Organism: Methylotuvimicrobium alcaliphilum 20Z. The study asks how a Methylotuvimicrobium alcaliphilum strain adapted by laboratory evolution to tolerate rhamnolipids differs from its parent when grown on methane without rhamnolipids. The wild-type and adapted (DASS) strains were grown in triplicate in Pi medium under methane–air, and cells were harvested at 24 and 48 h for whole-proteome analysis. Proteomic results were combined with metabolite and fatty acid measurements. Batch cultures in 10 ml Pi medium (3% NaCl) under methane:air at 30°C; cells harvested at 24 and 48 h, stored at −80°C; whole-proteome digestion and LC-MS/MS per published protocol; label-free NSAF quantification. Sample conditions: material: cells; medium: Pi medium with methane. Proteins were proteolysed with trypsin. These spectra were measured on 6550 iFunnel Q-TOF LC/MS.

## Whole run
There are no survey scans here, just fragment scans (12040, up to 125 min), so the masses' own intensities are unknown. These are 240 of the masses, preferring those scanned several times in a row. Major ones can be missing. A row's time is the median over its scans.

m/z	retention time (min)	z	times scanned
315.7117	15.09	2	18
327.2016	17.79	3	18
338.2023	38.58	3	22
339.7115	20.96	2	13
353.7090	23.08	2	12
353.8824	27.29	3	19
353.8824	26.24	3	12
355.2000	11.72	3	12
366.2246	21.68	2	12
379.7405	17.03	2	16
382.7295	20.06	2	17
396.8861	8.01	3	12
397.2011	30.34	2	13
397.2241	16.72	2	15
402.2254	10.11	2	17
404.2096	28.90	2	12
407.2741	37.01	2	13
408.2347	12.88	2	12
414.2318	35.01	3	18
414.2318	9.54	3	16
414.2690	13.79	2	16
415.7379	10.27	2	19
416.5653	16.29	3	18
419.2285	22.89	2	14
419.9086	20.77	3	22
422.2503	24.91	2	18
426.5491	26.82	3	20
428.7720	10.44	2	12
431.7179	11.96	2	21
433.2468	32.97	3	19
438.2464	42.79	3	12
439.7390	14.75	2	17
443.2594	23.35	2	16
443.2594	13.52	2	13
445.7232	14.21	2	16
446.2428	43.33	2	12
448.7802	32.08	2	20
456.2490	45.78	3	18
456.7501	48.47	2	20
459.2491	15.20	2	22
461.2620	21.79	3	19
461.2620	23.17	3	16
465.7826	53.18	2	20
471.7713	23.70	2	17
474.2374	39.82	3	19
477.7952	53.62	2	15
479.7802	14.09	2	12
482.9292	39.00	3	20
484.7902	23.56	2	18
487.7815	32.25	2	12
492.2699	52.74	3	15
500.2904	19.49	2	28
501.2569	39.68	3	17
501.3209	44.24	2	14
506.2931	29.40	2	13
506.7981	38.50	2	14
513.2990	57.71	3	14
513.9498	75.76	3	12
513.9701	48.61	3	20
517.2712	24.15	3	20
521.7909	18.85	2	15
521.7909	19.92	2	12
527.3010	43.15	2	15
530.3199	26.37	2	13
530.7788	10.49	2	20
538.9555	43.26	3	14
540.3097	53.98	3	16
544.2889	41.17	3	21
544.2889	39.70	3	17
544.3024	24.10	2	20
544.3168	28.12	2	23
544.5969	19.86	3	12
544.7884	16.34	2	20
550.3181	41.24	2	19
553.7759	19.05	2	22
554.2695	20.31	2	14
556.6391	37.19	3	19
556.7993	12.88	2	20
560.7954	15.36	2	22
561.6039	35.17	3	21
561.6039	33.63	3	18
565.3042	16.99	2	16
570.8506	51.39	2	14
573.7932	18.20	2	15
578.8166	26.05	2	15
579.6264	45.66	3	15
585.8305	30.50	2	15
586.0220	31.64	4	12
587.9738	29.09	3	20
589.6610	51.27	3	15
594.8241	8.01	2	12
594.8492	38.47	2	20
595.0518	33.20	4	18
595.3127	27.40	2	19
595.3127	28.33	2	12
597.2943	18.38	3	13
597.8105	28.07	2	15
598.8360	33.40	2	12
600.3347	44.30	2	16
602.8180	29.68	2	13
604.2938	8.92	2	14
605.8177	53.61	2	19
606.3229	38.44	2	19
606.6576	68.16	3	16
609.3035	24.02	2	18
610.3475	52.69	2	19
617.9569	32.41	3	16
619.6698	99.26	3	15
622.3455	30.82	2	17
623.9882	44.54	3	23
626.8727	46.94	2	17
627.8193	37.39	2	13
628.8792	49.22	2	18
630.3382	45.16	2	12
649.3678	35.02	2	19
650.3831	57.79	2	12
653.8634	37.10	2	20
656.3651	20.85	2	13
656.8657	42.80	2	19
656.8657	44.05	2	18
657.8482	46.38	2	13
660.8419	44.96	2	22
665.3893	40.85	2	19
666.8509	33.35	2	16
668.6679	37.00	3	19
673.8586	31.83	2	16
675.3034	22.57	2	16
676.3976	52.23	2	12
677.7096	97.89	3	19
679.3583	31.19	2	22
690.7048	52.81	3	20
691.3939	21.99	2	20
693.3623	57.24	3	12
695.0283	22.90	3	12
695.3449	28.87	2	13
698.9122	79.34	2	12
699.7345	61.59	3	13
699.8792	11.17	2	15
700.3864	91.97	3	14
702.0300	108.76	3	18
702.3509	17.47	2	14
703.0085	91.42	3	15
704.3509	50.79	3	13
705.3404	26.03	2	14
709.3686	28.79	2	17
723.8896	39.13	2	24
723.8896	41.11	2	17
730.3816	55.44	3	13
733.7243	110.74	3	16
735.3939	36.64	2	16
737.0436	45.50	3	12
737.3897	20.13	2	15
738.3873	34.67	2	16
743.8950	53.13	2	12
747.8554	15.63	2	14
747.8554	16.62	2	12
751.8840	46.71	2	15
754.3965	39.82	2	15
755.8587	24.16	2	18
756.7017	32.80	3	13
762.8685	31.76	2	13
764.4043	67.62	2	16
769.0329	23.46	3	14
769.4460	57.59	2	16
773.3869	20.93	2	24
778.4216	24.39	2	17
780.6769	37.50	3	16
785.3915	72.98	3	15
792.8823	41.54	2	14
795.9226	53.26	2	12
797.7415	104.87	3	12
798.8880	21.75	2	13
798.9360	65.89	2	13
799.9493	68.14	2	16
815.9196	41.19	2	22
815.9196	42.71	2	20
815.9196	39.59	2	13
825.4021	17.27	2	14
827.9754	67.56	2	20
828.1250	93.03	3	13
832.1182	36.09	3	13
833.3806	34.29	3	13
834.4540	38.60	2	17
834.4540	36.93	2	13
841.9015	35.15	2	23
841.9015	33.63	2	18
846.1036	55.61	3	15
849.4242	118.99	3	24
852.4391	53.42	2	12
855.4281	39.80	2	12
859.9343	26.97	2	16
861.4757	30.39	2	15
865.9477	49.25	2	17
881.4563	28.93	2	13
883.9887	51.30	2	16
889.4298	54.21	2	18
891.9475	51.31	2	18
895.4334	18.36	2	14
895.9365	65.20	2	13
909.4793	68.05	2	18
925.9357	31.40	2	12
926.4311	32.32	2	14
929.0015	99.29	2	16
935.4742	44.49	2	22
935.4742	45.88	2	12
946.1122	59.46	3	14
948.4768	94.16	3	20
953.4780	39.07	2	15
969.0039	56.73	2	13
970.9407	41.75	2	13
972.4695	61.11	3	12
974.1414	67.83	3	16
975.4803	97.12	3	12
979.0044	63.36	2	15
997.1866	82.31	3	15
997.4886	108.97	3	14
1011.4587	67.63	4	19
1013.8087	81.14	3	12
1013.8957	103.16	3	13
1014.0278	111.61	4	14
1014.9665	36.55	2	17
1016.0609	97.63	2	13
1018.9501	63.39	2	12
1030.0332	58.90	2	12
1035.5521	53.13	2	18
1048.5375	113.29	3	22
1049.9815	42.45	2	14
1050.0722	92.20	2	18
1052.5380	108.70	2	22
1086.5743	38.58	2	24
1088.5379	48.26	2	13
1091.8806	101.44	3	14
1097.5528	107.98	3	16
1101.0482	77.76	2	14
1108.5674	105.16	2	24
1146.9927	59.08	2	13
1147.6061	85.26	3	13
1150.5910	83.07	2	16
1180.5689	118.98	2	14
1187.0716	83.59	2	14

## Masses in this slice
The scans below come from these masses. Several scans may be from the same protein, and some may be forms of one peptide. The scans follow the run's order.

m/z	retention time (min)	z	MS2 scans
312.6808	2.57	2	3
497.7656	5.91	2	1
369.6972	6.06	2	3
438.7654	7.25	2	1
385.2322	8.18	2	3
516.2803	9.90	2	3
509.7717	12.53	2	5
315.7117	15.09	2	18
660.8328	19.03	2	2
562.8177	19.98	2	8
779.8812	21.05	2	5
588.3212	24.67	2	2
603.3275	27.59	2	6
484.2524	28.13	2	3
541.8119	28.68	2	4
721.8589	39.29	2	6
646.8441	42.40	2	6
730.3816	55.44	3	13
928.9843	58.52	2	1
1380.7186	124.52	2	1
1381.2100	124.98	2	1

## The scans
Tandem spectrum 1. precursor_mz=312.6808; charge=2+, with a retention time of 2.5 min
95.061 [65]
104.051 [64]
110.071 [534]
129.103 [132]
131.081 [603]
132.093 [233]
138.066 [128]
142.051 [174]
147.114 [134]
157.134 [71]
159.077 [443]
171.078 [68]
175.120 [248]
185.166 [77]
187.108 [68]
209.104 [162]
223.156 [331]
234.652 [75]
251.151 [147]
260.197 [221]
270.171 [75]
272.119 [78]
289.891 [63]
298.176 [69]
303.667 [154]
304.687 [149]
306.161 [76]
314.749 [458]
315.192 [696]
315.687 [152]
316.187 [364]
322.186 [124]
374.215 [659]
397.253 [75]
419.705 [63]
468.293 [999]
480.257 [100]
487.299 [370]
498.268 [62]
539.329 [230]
Assigned peaks: none made
Ranking: none found

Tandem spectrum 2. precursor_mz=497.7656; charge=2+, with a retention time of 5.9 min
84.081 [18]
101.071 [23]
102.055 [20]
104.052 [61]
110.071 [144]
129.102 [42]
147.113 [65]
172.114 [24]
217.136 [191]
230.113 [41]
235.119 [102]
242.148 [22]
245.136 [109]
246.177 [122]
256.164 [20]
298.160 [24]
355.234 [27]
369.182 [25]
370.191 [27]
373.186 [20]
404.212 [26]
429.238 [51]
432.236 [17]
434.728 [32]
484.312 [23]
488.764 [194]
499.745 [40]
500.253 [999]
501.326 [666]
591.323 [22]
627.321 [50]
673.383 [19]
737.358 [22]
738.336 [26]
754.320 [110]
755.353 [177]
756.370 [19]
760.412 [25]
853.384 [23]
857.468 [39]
Assigned peaks: y1 +K 147.11, y3 +QE 404.21, y6 +VAV 673.38, y7 +S 760.41, y8 +P 857.47, y8^2+ 429.24, b2 +HP 235.12, b6 591.32, y1-H2O 129.10, parent-H2O^2+ 488.76, K-NH3 immonium 84.08, Q immonium 101.07, E immonium 102.06, H immonium 110.07
Ranking:
  HPSVAVQEK [99%]
From: Multicopper oxidase type 3 (MEALZ_2966, G4T1V8)

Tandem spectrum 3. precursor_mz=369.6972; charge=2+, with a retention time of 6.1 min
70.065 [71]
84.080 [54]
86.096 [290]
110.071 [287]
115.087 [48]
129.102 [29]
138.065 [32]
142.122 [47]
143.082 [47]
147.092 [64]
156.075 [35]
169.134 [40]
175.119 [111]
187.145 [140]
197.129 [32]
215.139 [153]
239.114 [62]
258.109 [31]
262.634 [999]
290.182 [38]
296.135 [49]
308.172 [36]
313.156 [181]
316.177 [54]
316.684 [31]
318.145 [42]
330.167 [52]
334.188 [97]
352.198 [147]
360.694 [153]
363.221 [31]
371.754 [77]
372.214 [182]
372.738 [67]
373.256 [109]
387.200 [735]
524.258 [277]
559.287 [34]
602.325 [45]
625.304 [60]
Assigned peaks: none made
Ranking: unknown

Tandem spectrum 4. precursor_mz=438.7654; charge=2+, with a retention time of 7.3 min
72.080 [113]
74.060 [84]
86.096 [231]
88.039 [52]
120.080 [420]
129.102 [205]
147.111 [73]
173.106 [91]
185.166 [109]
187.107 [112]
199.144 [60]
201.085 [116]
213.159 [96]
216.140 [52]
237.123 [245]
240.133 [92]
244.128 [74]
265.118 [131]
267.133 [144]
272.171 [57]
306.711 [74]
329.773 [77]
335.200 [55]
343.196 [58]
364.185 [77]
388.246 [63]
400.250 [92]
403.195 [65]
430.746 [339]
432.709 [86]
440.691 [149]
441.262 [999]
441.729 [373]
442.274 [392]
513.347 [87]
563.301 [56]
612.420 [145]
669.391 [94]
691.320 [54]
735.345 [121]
Assigned peaks: y2 +PR 272.17, y4 +IK 513.35, y5 +V 612.42, y5^2+ 306.71, y6^2+ +Y 388.25, b2 +TY 265.12, b3 +V 364.19, b6-NH3^2+ 343.20, a1 74.06, a2 237.12, V immonium 72.08, L/I immonium 86.10
Ranking:
  TYVIKPR [98%]
From: Multicopper oxidase type 3 (MEALZ_2966, G4T1V8)

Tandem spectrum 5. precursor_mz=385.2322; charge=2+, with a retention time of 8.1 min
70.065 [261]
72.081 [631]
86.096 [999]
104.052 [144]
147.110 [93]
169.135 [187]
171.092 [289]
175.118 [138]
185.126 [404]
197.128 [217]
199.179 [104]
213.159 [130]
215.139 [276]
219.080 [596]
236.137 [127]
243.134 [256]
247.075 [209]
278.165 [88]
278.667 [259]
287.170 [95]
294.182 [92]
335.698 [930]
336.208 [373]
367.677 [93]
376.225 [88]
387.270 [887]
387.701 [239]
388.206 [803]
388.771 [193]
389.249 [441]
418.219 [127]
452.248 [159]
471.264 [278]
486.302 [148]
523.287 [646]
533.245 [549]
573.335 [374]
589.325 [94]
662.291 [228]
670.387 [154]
Assigned peaks: y1 +R 175.12, y3 +TI 389.25, y4 +P 486.30, y5 +S 573.34, y5^2+ 287.17, y6 +P 670.39, y6^2+ 335.70, b2 +VP 197.13, y5-H2O^2+ 278.17, a2 169.14, parent-H2O^2+ 376.23, P immonium 70.07, V immonium 72.08, L/I immonium 86.10
Ranking:
  VPSPTIR [99%]
From: Multicopper oxidase type 3 (MEALZ_2966, G4T1V8)

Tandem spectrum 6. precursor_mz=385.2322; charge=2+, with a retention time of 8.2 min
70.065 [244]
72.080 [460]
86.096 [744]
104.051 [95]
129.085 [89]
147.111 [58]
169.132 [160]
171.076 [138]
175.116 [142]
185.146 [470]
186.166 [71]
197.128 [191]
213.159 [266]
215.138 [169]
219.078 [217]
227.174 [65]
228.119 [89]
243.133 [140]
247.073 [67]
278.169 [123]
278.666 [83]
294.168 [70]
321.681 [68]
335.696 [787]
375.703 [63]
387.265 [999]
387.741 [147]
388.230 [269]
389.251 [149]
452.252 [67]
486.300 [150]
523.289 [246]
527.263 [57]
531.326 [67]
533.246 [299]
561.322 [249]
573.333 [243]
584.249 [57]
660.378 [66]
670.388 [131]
The same precursor as scan 5 and at about the same time. The peaks in common include scan 5's b2, y1, y3, y4, y5, y6 and y6^2+.
Assigned peaks: y1 +R 175.12, y3 +TI 389.25, y4 +P 486.30, y5 +S 573.33, y6 +P 670.39, y6^2+ 335.70, b2 +VP 197.13, y5-H2O^2+ 278.17, a2 169.13, int. TI 215.14, P immonium 70.07, V immonium 72.08, L/I immonium 86.10
Ranking:
  VPSPTIR [99%]
From: Multicopper oxidase type 3 (MEALZ_2966, G4T1V8)

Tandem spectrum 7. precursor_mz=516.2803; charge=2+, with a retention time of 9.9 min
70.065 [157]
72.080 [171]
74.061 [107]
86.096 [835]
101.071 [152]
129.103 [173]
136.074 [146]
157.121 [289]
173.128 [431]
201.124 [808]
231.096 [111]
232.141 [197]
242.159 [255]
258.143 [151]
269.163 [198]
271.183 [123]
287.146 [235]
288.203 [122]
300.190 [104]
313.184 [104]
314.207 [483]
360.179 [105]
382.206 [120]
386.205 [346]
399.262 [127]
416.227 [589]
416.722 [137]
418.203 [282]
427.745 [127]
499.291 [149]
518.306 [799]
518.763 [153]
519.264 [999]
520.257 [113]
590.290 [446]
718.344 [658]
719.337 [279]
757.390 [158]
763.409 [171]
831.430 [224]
Assigned peaks: y2 +GR 232.14, y4 +GE 418.20, y6 +AT 590.29, y7 +Q 718.34, y8 +L 831.43, y8^2+ 416.23, b2 +SL 201.12, b3 +L 314.21, a2 173.13, L/I immonium 86.10, Q immonium 101.07
Ranking:
  SLLQATGEGR [90%]
From: Pyruvate dehydrogenase E1 component (pdhA, G4SWZ3)

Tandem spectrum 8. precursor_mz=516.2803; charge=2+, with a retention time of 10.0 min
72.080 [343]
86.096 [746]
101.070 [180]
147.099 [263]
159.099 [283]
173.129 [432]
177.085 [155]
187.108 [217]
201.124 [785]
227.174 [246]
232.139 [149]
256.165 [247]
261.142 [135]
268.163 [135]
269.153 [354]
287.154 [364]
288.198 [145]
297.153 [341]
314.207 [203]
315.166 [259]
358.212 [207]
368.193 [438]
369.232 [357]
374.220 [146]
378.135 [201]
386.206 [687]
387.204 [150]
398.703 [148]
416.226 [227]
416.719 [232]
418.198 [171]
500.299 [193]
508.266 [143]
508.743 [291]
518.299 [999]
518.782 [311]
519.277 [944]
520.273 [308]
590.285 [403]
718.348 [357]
The same precursor as scan 7 and at about the same time. Shared peaks include scan 7's b2, b3, y2, y4, y6, y7 and y8^2+.
Assigned peaks: y2 +GR 232.14, y4 +GE 418.20, y6 +AT 590.29, y7 +Q 718.35, y8^2+ +L 416.23, b2 +SL 201.12, b3 +L 314.21, a2 173.13, L/I immonium 86.10, Q immonium 101.07
Ranking:
  SLLQATGEGR [90%]
From: Pyruvate dehydrogenase E1 component (pdhA, G4SWZ3)

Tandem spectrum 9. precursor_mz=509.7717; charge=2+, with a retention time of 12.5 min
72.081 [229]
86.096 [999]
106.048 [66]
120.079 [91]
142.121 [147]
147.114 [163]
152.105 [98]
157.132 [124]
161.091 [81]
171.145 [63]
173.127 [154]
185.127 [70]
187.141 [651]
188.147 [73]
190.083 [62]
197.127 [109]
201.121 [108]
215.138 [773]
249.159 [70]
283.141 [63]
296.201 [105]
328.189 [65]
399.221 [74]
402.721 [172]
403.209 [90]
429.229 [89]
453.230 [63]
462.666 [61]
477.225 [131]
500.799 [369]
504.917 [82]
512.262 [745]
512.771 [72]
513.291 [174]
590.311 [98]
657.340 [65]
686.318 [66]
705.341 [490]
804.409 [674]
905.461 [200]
Assigned peaks: y1 +K 147.11, y4 +DSQ 477.23, y5 +L 590.31, y6 +D 705.34, y7 +V 804.41, y8 +T 905.46, y8^2+ 453.23, b2 +LT 215.14, b4 +VD 429.23, b6 +LD 657.34, b2-H2O 197.13, b3-H2O 296.20, a2 187.14, int. TV-CO 173.13, int. TV 201.12, V immonium 72.08, L/I immonium 86.10
Ranking:
  LTVDLDSQK [99%]
From: 3-isopropylmalate dehydratase small subunit (leuD, G4SVV5)

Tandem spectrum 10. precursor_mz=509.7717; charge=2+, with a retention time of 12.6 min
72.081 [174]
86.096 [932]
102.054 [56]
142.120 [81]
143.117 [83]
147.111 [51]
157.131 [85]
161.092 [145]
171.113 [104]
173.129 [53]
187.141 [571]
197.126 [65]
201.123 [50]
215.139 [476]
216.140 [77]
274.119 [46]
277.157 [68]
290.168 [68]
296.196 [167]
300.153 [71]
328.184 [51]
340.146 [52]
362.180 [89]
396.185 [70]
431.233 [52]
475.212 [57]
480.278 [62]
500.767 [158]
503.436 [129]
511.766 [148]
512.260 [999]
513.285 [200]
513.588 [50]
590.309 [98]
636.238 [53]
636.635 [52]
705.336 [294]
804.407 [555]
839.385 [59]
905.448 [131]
The same precursor as scan 9 and at about the same time. The peaks in common include scan 9's b2, y1, y5, y6, y7 and y8.
Assigned peaks: y1 +K 147.11, y5 590.31, y6 +D 705.34, y7 +V 804.41, y8 +T 905.45, b2 +LT 215.14, b2-H2O 197.13, b3-H2O 296.20, a2 187.14, parent-H2O^2+ 500.77, int. TV 201.12, int. VDL 328.18, V immonium 72.08, L/I immonium 86.10
Ranking:
  LTVDLDSQK [99%]
From: 3-isopropylmalate dehydratase small subunit (leuD, G4SVV5)

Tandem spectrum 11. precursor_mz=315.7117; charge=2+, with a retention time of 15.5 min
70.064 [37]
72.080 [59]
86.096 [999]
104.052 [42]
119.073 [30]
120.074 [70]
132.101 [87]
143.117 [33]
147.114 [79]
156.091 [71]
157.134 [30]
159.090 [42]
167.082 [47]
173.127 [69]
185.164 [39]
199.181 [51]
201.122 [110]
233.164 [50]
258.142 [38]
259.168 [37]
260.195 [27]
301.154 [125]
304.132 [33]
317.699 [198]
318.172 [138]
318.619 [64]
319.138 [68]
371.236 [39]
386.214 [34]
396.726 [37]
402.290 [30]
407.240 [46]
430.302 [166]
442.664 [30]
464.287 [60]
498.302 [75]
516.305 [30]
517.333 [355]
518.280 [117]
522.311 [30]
Assigned peaks: none made
Ranking: none found

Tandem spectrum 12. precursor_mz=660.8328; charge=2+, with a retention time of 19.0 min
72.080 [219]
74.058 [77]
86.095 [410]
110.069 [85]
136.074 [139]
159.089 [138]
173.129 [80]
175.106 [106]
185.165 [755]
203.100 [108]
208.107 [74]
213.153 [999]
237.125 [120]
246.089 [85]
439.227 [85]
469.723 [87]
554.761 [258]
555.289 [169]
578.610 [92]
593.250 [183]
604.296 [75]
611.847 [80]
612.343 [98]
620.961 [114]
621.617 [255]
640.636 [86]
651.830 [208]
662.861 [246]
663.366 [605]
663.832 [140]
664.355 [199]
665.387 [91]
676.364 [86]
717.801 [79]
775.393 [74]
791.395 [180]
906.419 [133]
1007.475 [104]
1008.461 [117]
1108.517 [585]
Assigned peaks: y6 676.36, y7 +D 791.40, y8 +D 906.42, y9 +T 1007.48, y10 +T 1108.52, y10^2+ 554.76, y11^2+ +V 604.30, a2 185.17, parent-H2O^2+ 651.83, V immonium 72.08, L/I immonium 86.10
Ranking:
  IVTTDDPDVAFK [99%]
From: Malate dehydrogenase (mdh, G4T3S9)

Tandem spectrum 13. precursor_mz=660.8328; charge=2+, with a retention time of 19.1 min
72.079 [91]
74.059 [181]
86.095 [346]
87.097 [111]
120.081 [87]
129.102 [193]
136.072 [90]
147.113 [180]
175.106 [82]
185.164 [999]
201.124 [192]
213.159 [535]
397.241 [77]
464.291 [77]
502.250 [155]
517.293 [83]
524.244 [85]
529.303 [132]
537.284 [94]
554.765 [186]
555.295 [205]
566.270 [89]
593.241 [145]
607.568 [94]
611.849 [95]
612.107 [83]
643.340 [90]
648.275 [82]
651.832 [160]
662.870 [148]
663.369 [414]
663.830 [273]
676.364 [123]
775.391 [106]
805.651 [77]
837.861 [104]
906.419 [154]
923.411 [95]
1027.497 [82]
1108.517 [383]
The same precursor as scan 12 and at about the same time. The peaks in common include that scan's y6, y8, y10 and y10^2+.
Assigned peaks: y1 +K 147.11, y4 +VAF 464.29, y6 +PD 676.36, y8 +DD 906.42, y10 +TT 1108.52, y10^2+ 554.77, b2 +IV 213.16, b10 1027.50, y1-H2O 129.10, b4-H2O 397.24, a2 185.16, parent-H2O^2+ 651.83, int. VT 201.12, V immonium 72.08, T immonium 74.06, L/I immonium 86.10, F immonium 120.08
Ranking:
  IVTTDDPDVAFK [99%]
From: Malate dehydrogenase (mdh, G4T3S9)

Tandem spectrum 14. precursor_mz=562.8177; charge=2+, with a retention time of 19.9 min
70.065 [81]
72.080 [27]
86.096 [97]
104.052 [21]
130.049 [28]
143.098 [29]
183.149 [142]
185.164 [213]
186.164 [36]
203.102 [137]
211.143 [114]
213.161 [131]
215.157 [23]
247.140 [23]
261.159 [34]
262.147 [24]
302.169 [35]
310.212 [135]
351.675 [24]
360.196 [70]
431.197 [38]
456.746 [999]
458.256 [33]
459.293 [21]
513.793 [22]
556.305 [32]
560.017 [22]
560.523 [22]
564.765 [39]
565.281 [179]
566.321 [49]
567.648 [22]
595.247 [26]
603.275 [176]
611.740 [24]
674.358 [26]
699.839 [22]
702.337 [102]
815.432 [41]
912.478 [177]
Assigned peaks: y2 +SR 262.15, y5 +PDE 603.28, y6 +V 702.34, y6^2+ 351.68, y7 +I 815.43, y8 +P 912.48, y8^2+ 456.75, b2 +IV 213.16, b3 +P 310.21, a2 185.16, int. PI-CO 183.15, int. PI 211.14, P immonium 70.07, V immonium 72.08, L/I immonium 86.10
Ranking:
  IVPIVPDESR [99%]
From: Pyruvate dehydrogenase E1 component (pdhA, G4SWZ3)

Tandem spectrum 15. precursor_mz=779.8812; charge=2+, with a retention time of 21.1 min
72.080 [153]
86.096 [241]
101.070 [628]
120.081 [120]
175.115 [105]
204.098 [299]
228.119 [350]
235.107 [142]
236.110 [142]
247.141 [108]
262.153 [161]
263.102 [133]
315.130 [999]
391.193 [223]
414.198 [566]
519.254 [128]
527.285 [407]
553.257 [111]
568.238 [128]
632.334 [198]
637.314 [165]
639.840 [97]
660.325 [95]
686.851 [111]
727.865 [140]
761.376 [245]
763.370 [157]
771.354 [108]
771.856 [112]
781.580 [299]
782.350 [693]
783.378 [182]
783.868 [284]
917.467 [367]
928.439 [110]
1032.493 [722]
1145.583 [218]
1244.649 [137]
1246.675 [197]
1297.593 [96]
Assigned peaks: y2 +SR 262.15, y3 +E 391.19, y4 +Q 519.25, y5 +I 632.33, y6 +E 761.38, y8 +GV 917.47, y9 +D 1032.49, y10 +I 1145.58, y11 +V 1244.65, y12^2+ +Q 686.85, b3 +DAQ 315.13, b4 +V 414.20, b5 +I 527.29, V immonium 72.08, L/I immonium 86.10, Q immonium 101.07
Ranking:
  DAQVIDGVEIQESR [90%]
From: Multicopper oxidase type 3 (MEALZ_2966, G4T1V8)

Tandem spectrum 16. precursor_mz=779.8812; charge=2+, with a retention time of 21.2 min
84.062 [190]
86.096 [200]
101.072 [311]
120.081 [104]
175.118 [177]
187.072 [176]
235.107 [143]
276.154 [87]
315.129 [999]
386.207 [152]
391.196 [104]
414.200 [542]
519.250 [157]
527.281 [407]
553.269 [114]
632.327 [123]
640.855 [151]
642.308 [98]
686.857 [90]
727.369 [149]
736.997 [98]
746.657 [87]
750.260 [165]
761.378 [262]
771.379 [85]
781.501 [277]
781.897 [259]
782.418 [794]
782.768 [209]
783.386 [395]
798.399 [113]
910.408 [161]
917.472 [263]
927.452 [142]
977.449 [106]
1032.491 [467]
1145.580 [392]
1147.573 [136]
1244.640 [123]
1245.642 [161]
Same precursor as scan 15 and at about the same time. Shared peaks include scan 15's y4, y5, y6, y8, y9, y10, y11 and y12^2+.
Assigned peaks: y1 +R 175.12, y3 +ES 391.20, y4 +Q 519.25, y5 +I 632.33, y6 +E 761.38, y8 +GV 917.47, y9 +D 1032.49, y10 +I 1145.58, y11 +V 1244.64, y12^2+ +Q 686.86, b2 +DA 187.07, b3 +Q 315.13, b4 +V 414.20, b5 +I 527.28, b6 +D 642.31, b8 +GV 798.40, b9 +E 927.45, b9-NH3 910.41, parent-NH3^2+ 771.38, L/I immonium 86.10, Q immonium 101.07, y11 M+1 1245.64
Ranking:
  DAQVIDGVEIQESR [90%]
From: Multicopper oxidase type 3 (MEALZ_2966, G4T1V8)

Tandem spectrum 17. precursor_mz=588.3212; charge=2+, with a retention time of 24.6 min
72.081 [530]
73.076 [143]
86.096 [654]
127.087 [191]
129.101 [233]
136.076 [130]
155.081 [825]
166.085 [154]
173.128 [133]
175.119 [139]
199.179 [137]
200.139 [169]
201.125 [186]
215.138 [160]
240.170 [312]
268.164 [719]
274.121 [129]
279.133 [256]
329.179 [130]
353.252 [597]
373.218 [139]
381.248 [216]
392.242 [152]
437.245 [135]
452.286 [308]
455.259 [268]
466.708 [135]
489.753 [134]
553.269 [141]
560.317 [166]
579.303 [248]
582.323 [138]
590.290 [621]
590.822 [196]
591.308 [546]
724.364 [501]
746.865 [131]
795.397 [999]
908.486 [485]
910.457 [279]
Assigned peaks: y1 +R 175.12, y3 +YV 437.25, y6 +ATD 724.36, y7 +A 795.40, y8 +I 908.49, b2 +GP 155.08, b3 +I 268.16, b4 +I 381.25, b5 +A 452.29, a2 127.09, a3 240.17, a4 353.25, V immonium 72.08, L/I immonium 86.10, Y immonium 136.08
Ranking:
  GPIIAATDYVR [99%]
From: Pyruvate dehydrogenase E1 component (pdhA, G4SWZ3)

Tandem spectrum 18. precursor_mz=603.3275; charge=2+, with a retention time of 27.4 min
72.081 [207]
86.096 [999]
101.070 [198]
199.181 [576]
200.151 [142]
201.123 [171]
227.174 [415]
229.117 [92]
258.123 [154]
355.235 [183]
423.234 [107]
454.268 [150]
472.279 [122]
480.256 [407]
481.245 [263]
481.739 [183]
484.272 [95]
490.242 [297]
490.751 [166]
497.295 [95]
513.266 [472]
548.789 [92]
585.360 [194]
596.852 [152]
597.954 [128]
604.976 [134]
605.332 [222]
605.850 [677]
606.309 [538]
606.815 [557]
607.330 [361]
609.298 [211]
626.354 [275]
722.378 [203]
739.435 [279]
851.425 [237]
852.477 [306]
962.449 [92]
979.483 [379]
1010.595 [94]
Assigned peaks: y3 +TFR 423.23, y4 +G 480.26, y5 +E 609.30, y6 +L 722.38, y7 +E 851.43, y8 +Q 979.48, y8^2+ 490.24, b2 +II 227.17, b3 +Q 355.24, b4 +E 484.27, y8-NH3 962.45, y8-H2O^2+ 481.25, y8-NH3^2+ 481.74, a2 199.18, L/I immonium 86.10, Q immonium 101.07
Ranking:
  IIQELEGTFR [99%]
From: Pyruvate dehydrogenase E1 component (pdhA, G4SWZ3)

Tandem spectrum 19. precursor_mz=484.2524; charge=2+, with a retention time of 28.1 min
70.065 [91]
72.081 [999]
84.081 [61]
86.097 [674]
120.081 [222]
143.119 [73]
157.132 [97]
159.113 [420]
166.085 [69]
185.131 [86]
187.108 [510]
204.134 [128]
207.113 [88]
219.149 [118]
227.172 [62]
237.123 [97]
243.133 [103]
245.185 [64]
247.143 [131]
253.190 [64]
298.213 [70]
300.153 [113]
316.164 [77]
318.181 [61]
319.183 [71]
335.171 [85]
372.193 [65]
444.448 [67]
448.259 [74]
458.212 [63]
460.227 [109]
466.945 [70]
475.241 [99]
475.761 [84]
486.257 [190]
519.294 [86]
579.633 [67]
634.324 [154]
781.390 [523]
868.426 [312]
Assigned peaks: y2 +GK 204.13, y3 +M 335.17, y4 +I 448.26, y5 +A 519.29, y6 +D 634.32, y7 +F 781.39, y8 +S 868.43, b2 +VS 187.11, b3-H2O 316.16, a2 159.11, parent-H2O^2+ 475.24, int. DAI 300.15, V immonium 72.08, K-NH3 immonium 84.08, L/I immonium 86.10, F immonium 120.08
Ranking:
  VSFDAIMGK [90%]
From: Trigger factor (tig, G4T2I7)

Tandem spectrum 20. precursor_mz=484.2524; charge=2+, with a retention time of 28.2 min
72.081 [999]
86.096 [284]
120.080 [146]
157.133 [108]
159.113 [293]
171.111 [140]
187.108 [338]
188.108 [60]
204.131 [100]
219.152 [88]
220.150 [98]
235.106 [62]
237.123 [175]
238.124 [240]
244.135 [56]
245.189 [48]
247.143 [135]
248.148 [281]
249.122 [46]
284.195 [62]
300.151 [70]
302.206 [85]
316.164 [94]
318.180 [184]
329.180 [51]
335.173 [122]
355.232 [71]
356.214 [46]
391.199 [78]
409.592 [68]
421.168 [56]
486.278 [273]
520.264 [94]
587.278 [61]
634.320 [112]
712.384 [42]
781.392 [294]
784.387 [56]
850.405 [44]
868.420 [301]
Same precursor as scan 19 and at about the same time. Recurring here: that scan's b2, y2, y3, y6, y7 and y8.
Assigned peaks: y2 +GK 204.13, y3 +M 335.17, y6 +DAI 634.32, y7 +F 781.39, y7^2+ 391.20, y8 +S 868.42, b2 +VS 187.11, y8-H2O 850.41, b3-H2O 316.16, a2 159.11, int. SF 235.11, int. SFDA 421.17, V immonium 72.08, L/I immonium 86.10, F immonium 120.08
Ranking:
  VSFDAIMGK [90%]
From: Trigger factor (tig, G4T2I7)

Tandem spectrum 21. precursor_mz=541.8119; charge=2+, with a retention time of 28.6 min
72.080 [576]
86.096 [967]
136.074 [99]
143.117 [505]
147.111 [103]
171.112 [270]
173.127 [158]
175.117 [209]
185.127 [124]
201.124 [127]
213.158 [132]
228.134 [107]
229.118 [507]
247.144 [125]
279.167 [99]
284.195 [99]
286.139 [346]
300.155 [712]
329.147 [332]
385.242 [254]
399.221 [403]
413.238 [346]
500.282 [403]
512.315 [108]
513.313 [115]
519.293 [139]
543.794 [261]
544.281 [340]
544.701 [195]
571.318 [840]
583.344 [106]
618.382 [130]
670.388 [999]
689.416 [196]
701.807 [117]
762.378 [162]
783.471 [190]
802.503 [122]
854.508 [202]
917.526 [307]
Assigned peaks: y1 +R 175.12, y4 +PLD 500.28, y5 +A 571.32, y6 +V 670.39, y7 +L 783.47, y8 +A 854.51, b2 +ID 229.12, b3 +A 300.16, b4 +L 413.24, b6 +VA 583.34, a2 201.12, a4 385.24, int. VA-CO 143.12, int. VA 171.11, int. AL 185.13, int. LV 213.16, int. ALV 284.20, int. DALV 399.22, V immonium 72.08, L/I immonium 86.10
Ranking:
  IDALVAPLDR [99%]
From: 3-isopropylmalate dehydratase small subunit (leuD, G4SVV5)

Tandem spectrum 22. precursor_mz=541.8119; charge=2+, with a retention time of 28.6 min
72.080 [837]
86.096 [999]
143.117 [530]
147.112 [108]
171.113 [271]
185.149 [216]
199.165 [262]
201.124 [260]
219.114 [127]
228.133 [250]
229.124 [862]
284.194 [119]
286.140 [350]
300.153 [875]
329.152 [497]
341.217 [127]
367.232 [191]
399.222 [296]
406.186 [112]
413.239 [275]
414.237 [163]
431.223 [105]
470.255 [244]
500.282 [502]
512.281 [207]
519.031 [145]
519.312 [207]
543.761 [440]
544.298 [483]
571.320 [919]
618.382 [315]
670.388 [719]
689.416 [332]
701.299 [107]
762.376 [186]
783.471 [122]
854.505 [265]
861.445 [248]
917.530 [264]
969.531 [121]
Same precursor as scan 21 and at about the same time. The peaks in common include that scan's b3, b4, y4, y5, y6, y7 and y8.
Assigned peaks: y4 500.28, y5 +A 571.32, y6 +V 670.39, y7 +L 783.47, y8 +A 854.51, y9 +D 969.53, b3 +IDA 300.15, b4 +L 413.24, a2 201.12, int. VA-CO 143.12, int. VA 171.11, int. ALV 284.19, int. DALV 399.22, V immonium 72.08, L/I immonium 86.10
Ranking:
  IDALVAPLDR [99%]
From: 3-isopropylmalate dehydratase small subunit (leuD, G4SVV5)

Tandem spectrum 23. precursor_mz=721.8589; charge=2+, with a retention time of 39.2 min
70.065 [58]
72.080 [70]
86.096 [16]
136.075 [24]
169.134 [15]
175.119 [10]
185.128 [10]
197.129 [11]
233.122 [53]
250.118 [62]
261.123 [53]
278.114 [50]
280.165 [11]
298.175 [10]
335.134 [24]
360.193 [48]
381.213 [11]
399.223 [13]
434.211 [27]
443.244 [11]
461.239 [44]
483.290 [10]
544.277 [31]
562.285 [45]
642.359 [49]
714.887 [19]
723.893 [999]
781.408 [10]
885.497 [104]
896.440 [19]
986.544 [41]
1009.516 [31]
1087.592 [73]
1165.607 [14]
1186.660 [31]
Assigned peaks: y7 781.41, y8 +D 896.44, y9 +L 1009.52, y11 +GV 1165.61, b2 +NY 278.11, b3 +G 335.13, b4 +V 434.21, a2 250.12, V immonium 72.08, L/I immonium 86.10, Y immonium 136.08
Ranking:
  NYGVLDGDLTTFK [90%]
From: Trigger factor (tig, G4T2I7)

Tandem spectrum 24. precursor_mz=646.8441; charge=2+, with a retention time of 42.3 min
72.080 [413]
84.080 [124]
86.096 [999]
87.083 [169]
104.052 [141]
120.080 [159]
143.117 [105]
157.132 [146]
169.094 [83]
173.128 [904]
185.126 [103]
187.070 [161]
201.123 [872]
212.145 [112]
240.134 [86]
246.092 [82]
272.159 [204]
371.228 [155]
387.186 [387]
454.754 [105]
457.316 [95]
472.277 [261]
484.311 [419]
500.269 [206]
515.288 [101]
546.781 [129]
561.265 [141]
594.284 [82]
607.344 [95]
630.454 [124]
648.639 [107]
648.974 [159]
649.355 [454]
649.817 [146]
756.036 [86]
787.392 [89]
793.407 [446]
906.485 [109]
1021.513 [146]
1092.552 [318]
Assigned peaks: y5 607.34, y7 +GE 793.41, y8 +I 906.49, y9 +D 1021.51, y10 +A 1092.55, y10^2+ 546.78, b2 +SL 201.12, b3 +A 272.16, b4 +D 387.19, b5 +I 500.27, a2 173.13, a5 472.28, int. LA-CO 157.13, int. LA 185.13, int. AD 187.07, K-NH3 immonium 84.08, L/I immonium 86.10, F immonium 120.08
Ranking:
  SLADIGEFELAK [90%]
From: Pyruvate dehydrogenase E1 component (pdhA, G4SWZ3)

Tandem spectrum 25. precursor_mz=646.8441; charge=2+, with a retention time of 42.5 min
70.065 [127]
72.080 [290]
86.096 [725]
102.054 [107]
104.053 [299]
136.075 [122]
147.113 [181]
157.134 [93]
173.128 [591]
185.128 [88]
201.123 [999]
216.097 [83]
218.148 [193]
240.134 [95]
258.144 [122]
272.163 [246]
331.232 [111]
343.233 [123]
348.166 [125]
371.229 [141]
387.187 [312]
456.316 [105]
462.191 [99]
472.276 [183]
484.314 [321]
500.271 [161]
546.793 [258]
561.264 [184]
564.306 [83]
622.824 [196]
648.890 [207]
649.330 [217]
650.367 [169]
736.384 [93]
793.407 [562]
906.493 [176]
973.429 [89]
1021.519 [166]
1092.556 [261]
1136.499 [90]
Same precursor as scan 24 and at about the same time. Shared peaks include that scan's b2, b3, b4, b5, y7, y8, y9 and y10.
Assigned peaks: y1 +K 147.11, y2 +A 218.15, y3 +L 331.23, y6 +EFE 736.38, y7 +G 793.41, y8 +I 906.49, y9 +D 1021.52, y10 +A 1092.56, b2 +SL 201.12, b3 +A 272.16, b4 +D 387.19, b5 +I 500.27, a2 173.13, a5 472.28, int. LA-CO 157.13, int. LA 185.13, L/I immonium 86.10, E immonium 102.05
Ranking:
  SLADIGEFELAK [90%]
From: Pyruvate dehydrogenase E1 component (pdhA, G4SWZ3)

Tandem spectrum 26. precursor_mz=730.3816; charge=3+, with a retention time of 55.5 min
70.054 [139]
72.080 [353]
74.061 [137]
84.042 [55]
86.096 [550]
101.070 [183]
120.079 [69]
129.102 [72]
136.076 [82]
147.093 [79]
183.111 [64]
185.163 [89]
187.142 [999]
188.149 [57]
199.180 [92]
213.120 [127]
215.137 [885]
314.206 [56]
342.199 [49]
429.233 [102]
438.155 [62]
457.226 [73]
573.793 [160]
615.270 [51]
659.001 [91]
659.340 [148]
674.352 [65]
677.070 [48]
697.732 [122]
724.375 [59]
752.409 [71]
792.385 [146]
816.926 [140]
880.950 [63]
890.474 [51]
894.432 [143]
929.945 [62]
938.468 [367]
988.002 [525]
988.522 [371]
Assigned peaks: y1^2+ +K 74.06, y7 792.39, y13^2+ 752.41, y14^2+ +E 816.93, y15^2+ +Q 880.95, y16^2+ +D 938.47, y17^2+ +V 988.00, y17^3+ 659.00, b2 +TL 215.14, b3 +V 314.21, b4 +D 429.23, y1-H2O 129.10, y16-NH3^2+ 929.95, a2 187.14, parent-H2O^3+ 724.38, V immonium 72.08, L/I immonium 86.10, Q immonium 101.07, Y immonium 136.08, y17^3+ M+1 659.34
Ranking:
  TLVDQEVEEIIKPYAENAK [90%]
From: Trigger factor (tig, G4T2I7)

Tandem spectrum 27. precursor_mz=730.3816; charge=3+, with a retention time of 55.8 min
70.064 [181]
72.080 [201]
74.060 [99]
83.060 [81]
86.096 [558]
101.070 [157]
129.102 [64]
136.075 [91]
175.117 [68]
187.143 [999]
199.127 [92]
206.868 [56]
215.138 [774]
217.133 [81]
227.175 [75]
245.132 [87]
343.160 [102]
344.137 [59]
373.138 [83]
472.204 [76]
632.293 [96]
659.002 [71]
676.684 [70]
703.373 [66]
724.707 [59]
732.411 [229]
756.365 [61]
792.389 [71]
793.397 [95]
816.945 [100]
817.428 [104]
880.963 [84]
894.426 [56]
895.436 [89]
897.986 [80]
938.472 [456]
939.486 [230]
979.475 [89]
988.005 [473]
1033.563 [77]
The same precursor as scan 26 and at about the same time. Recurring here: scan 26's b2, y1^2+, y7, y15^2+, y16^2+, y17^2+ and y17^3+.
Assigned peaks: y1^2+ +K 74.06, y7 792.39, y9 +IK 1033.56, y15^2+ 880.96, y16^2+ +D 938.47, y17^2+ +V 988.01, y17^3+ 659.00, b2 +TL 215.14, y1-H2O 129.10, a2 187.14, parent-NH3^3+ 724.71, int. II 227.18, int. VDQ 343.16, int. DQE 373.14, int. VDQE 472.20, P immonium 70.06, V immonium 72.08, L/I immonium 86.10, Q immonium 101.07, Y immonium 136.08
Ranking:
  TLVDQEVEEIIKPYAENAK [90%]
From: Trigger factor (tig, G4T2I7)

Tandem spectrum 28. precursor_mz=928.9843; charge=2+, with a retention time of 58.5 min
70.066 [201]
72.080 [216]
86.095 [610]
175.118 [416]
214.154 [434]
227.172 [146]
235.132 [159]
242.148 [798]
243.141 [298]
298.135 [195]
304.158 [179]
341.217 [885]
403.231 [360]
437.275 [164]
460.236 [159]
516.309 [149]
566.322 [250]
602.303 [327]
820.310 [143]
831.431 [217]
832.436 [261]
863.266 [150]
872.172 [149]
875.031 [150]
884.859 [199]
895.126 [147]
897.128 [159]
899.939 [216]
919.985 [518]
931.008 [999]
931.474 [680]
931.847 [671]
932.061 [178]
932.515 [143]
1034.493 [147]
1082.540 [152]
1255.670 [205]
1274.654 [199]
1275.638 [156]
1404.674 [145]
Assigned peaks: y1 +R 175.12, y2 +E 304.16, y3 +V 403.23, y4 +I 516.31, y6 +EW 831.43, b2 +QL 242.15, b3 +V 341.22, b4-NH3 437.28, b5-NH3 566.32, a2 214.15, parent-H2O^2+ 919.99, V immonium 72.08, L/I immonium 86.10
Ranking:
  QLVLEDQTVEWIVER [99%]
From: Trigger factor (tig, G4T2I7)

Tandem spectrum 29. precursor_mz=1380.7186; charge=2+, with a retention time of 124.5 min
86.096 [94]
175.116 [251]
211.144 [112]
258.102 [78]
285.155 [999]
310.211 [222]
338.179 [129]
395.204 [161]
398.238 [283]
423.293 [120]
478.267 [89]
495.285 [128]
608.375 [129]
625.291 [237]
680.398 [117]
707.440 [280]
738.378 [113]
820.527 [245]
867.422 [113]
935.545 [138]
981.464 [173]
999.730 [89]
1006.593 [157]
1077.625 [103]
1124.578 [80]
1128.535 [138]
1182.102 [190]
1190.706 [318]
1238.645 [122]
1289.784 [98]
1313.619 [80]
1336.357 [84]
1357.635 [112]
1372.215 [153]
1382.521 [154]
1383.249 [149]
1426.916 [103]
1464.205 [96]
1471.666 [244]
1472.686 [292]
Assigned peaks: y1 +R 175.12, y2 +Y 338.18, y3 +G 395.20, y5 +TE 625.29, y6 +L 738.38, y7 +E 867.42, y8 +N 981.46, y9 +F 1128.54, y12 +DDL 1471.67, y21^2+ 1182.10, y22^2+ +L 1238.65, b3 +NGI 285.16, b4 +L 398.24, b5 +P 495.29, b6 +I 608.38, b7 +V 707.44, b8 +L 820.53, b9 +D 935.55, b10 +A 1006.59, b11 +A 1077.63, b12 +I 1190.71, b13 +V 1289.78, y20-H2O^2+ 1124.58, b5-NH3 478.27, parent-NH3^2+ 1372.22, int. LP 211.14, int. PIV 310.21, int. LPIV 423.29, L/I immonium 86.10
Ranking:
  NGILPIVLDAAIVDDLFNELTEGYR [99%]
From: 3-isopropylmalate dehydratase small subunit (leuD, G4SVV5)

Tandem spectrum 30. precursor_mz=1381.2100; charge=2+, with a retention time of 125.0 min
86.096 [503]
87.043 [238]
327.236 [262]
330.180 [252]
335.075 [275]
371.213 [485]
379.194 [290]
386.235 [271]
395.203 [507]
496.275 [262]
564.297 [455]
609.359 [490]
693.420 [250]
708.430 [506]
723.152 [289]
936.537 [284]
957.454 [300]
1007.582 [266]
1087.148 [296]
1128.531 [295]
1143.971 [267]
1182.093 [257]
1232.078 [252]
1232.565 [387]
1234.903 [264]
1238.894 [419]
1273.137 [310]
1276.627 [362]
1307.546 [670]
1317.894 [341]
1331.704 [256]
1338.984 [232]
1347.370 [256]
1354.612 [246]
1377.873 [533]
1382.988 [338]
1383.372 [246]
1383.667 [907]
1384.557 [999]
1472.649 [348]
Against scan 29, this peptide measures about 0.98 Da heavier. Recurring here: that scan's y3 and y9. Shifted by that mass: scan 29's b5 to 496.28, b6 to 609.36, b7 to 708.43, b9 to 936.54, b10 to 1007.58.
Assigned peaks: y3 +GYR 395.20, y9 1128.53, b5 496.28, b6 +I 609.36, b7 +V 708.43, b9 +LD 936.54, b10 +A 1007.58, L/I immonium 86.10
Ranking:
  N[+0.9840]GILPIVLDAAIVDDLFNELTEGYR [80%]
From: 3-isopropylmalate dehydratase small subunit (leuD, G4SVV5), if the peptide is right

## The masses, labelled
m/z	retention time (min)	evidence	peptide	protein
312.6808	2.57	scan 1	unknown	-
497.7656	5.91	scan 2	HPSVAVQEK	Multicopper oxidase type 3 (G4T1V8)
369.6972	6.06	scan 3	unknown	-
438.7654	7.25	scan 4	TYVIKPR	Multicopper oxidase type 3 (G4T1V8)
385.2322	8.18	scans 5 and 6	VPSPTIR	Multicopper oxidase type 3 (G4T1V8)
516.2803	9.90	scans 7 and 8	SLLQATGEGR	pdhA
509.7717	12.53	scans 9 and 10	LTVDLDSQK	leuD
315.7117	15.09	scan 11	unknown	-
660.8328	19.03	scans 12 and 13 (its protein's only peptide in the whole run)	IVTTDDPDVAFK	mdh (rests on one peptide)
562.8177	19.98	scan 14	IVPIVPDESR	pdhA
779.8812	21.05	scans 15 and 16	DAQVIDGVEIQESR	Multicopper oxidase type 3 (G4T1V8)
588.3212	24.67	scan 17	GPIIAATDYVR	pdhA
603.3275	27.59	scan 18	IIQELEGTFR	pdhA
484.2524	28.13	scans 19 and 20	VSFDAIMGK	tig
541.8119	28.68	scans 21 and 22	IDALVAPLDR	leuD
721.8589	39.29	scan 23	NYGVLDGDLTTFK	tig
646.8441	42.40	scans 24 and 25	SLADIGEFELAK	pdhA
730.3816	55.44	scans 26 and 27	TLVDQEVEEIIKPYAENAK	tig
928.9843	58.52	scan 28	QLVLEDQTVEWIVER	tig
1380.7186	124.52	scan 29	NGILPIVLDAAIVDDLFNELTEGYR	leuD
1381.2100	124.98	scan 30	N[+0.9840]GILPIVLDAAIVDDLFNELTEGYR (uncertain)	leuD, if the peptide is right

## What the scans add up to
- Scans 2, 4, 5, 6, 15 and 16: 4 peptides of Multicopper oxidase type 3 (MEALZ_2966, G4T1V8). These scans cover residues 52-65, 174-180, 236-242 and 290-298 of its 580 residues.
- Scans 7, 8, 14, 17, 18, 24 and 25: 5 peptides of Pyruvate dehydrogenase E1 component (pdhA, G4SWZ3). These scans cover residues 279-288, 486-495, 520-529, 802-812 and 861-872 of its 892 residues.
- Scans 9, 10, 21, 22 and 29: 3 peptides of 3-isopropylmalate dehydratase small subunit (leuD, G4SVV5). These scans cover residues 7-16 and 123-156 of its 211 residues. Scan 30 may belong here too.
- Scans 19, 20, 23, 26, 27 and 28: 4 peptides of Trigger factor (tig, G4T2I7). These scans cover residues 253-265, 303-321, 400-414 and 422-430 of its 431 residues.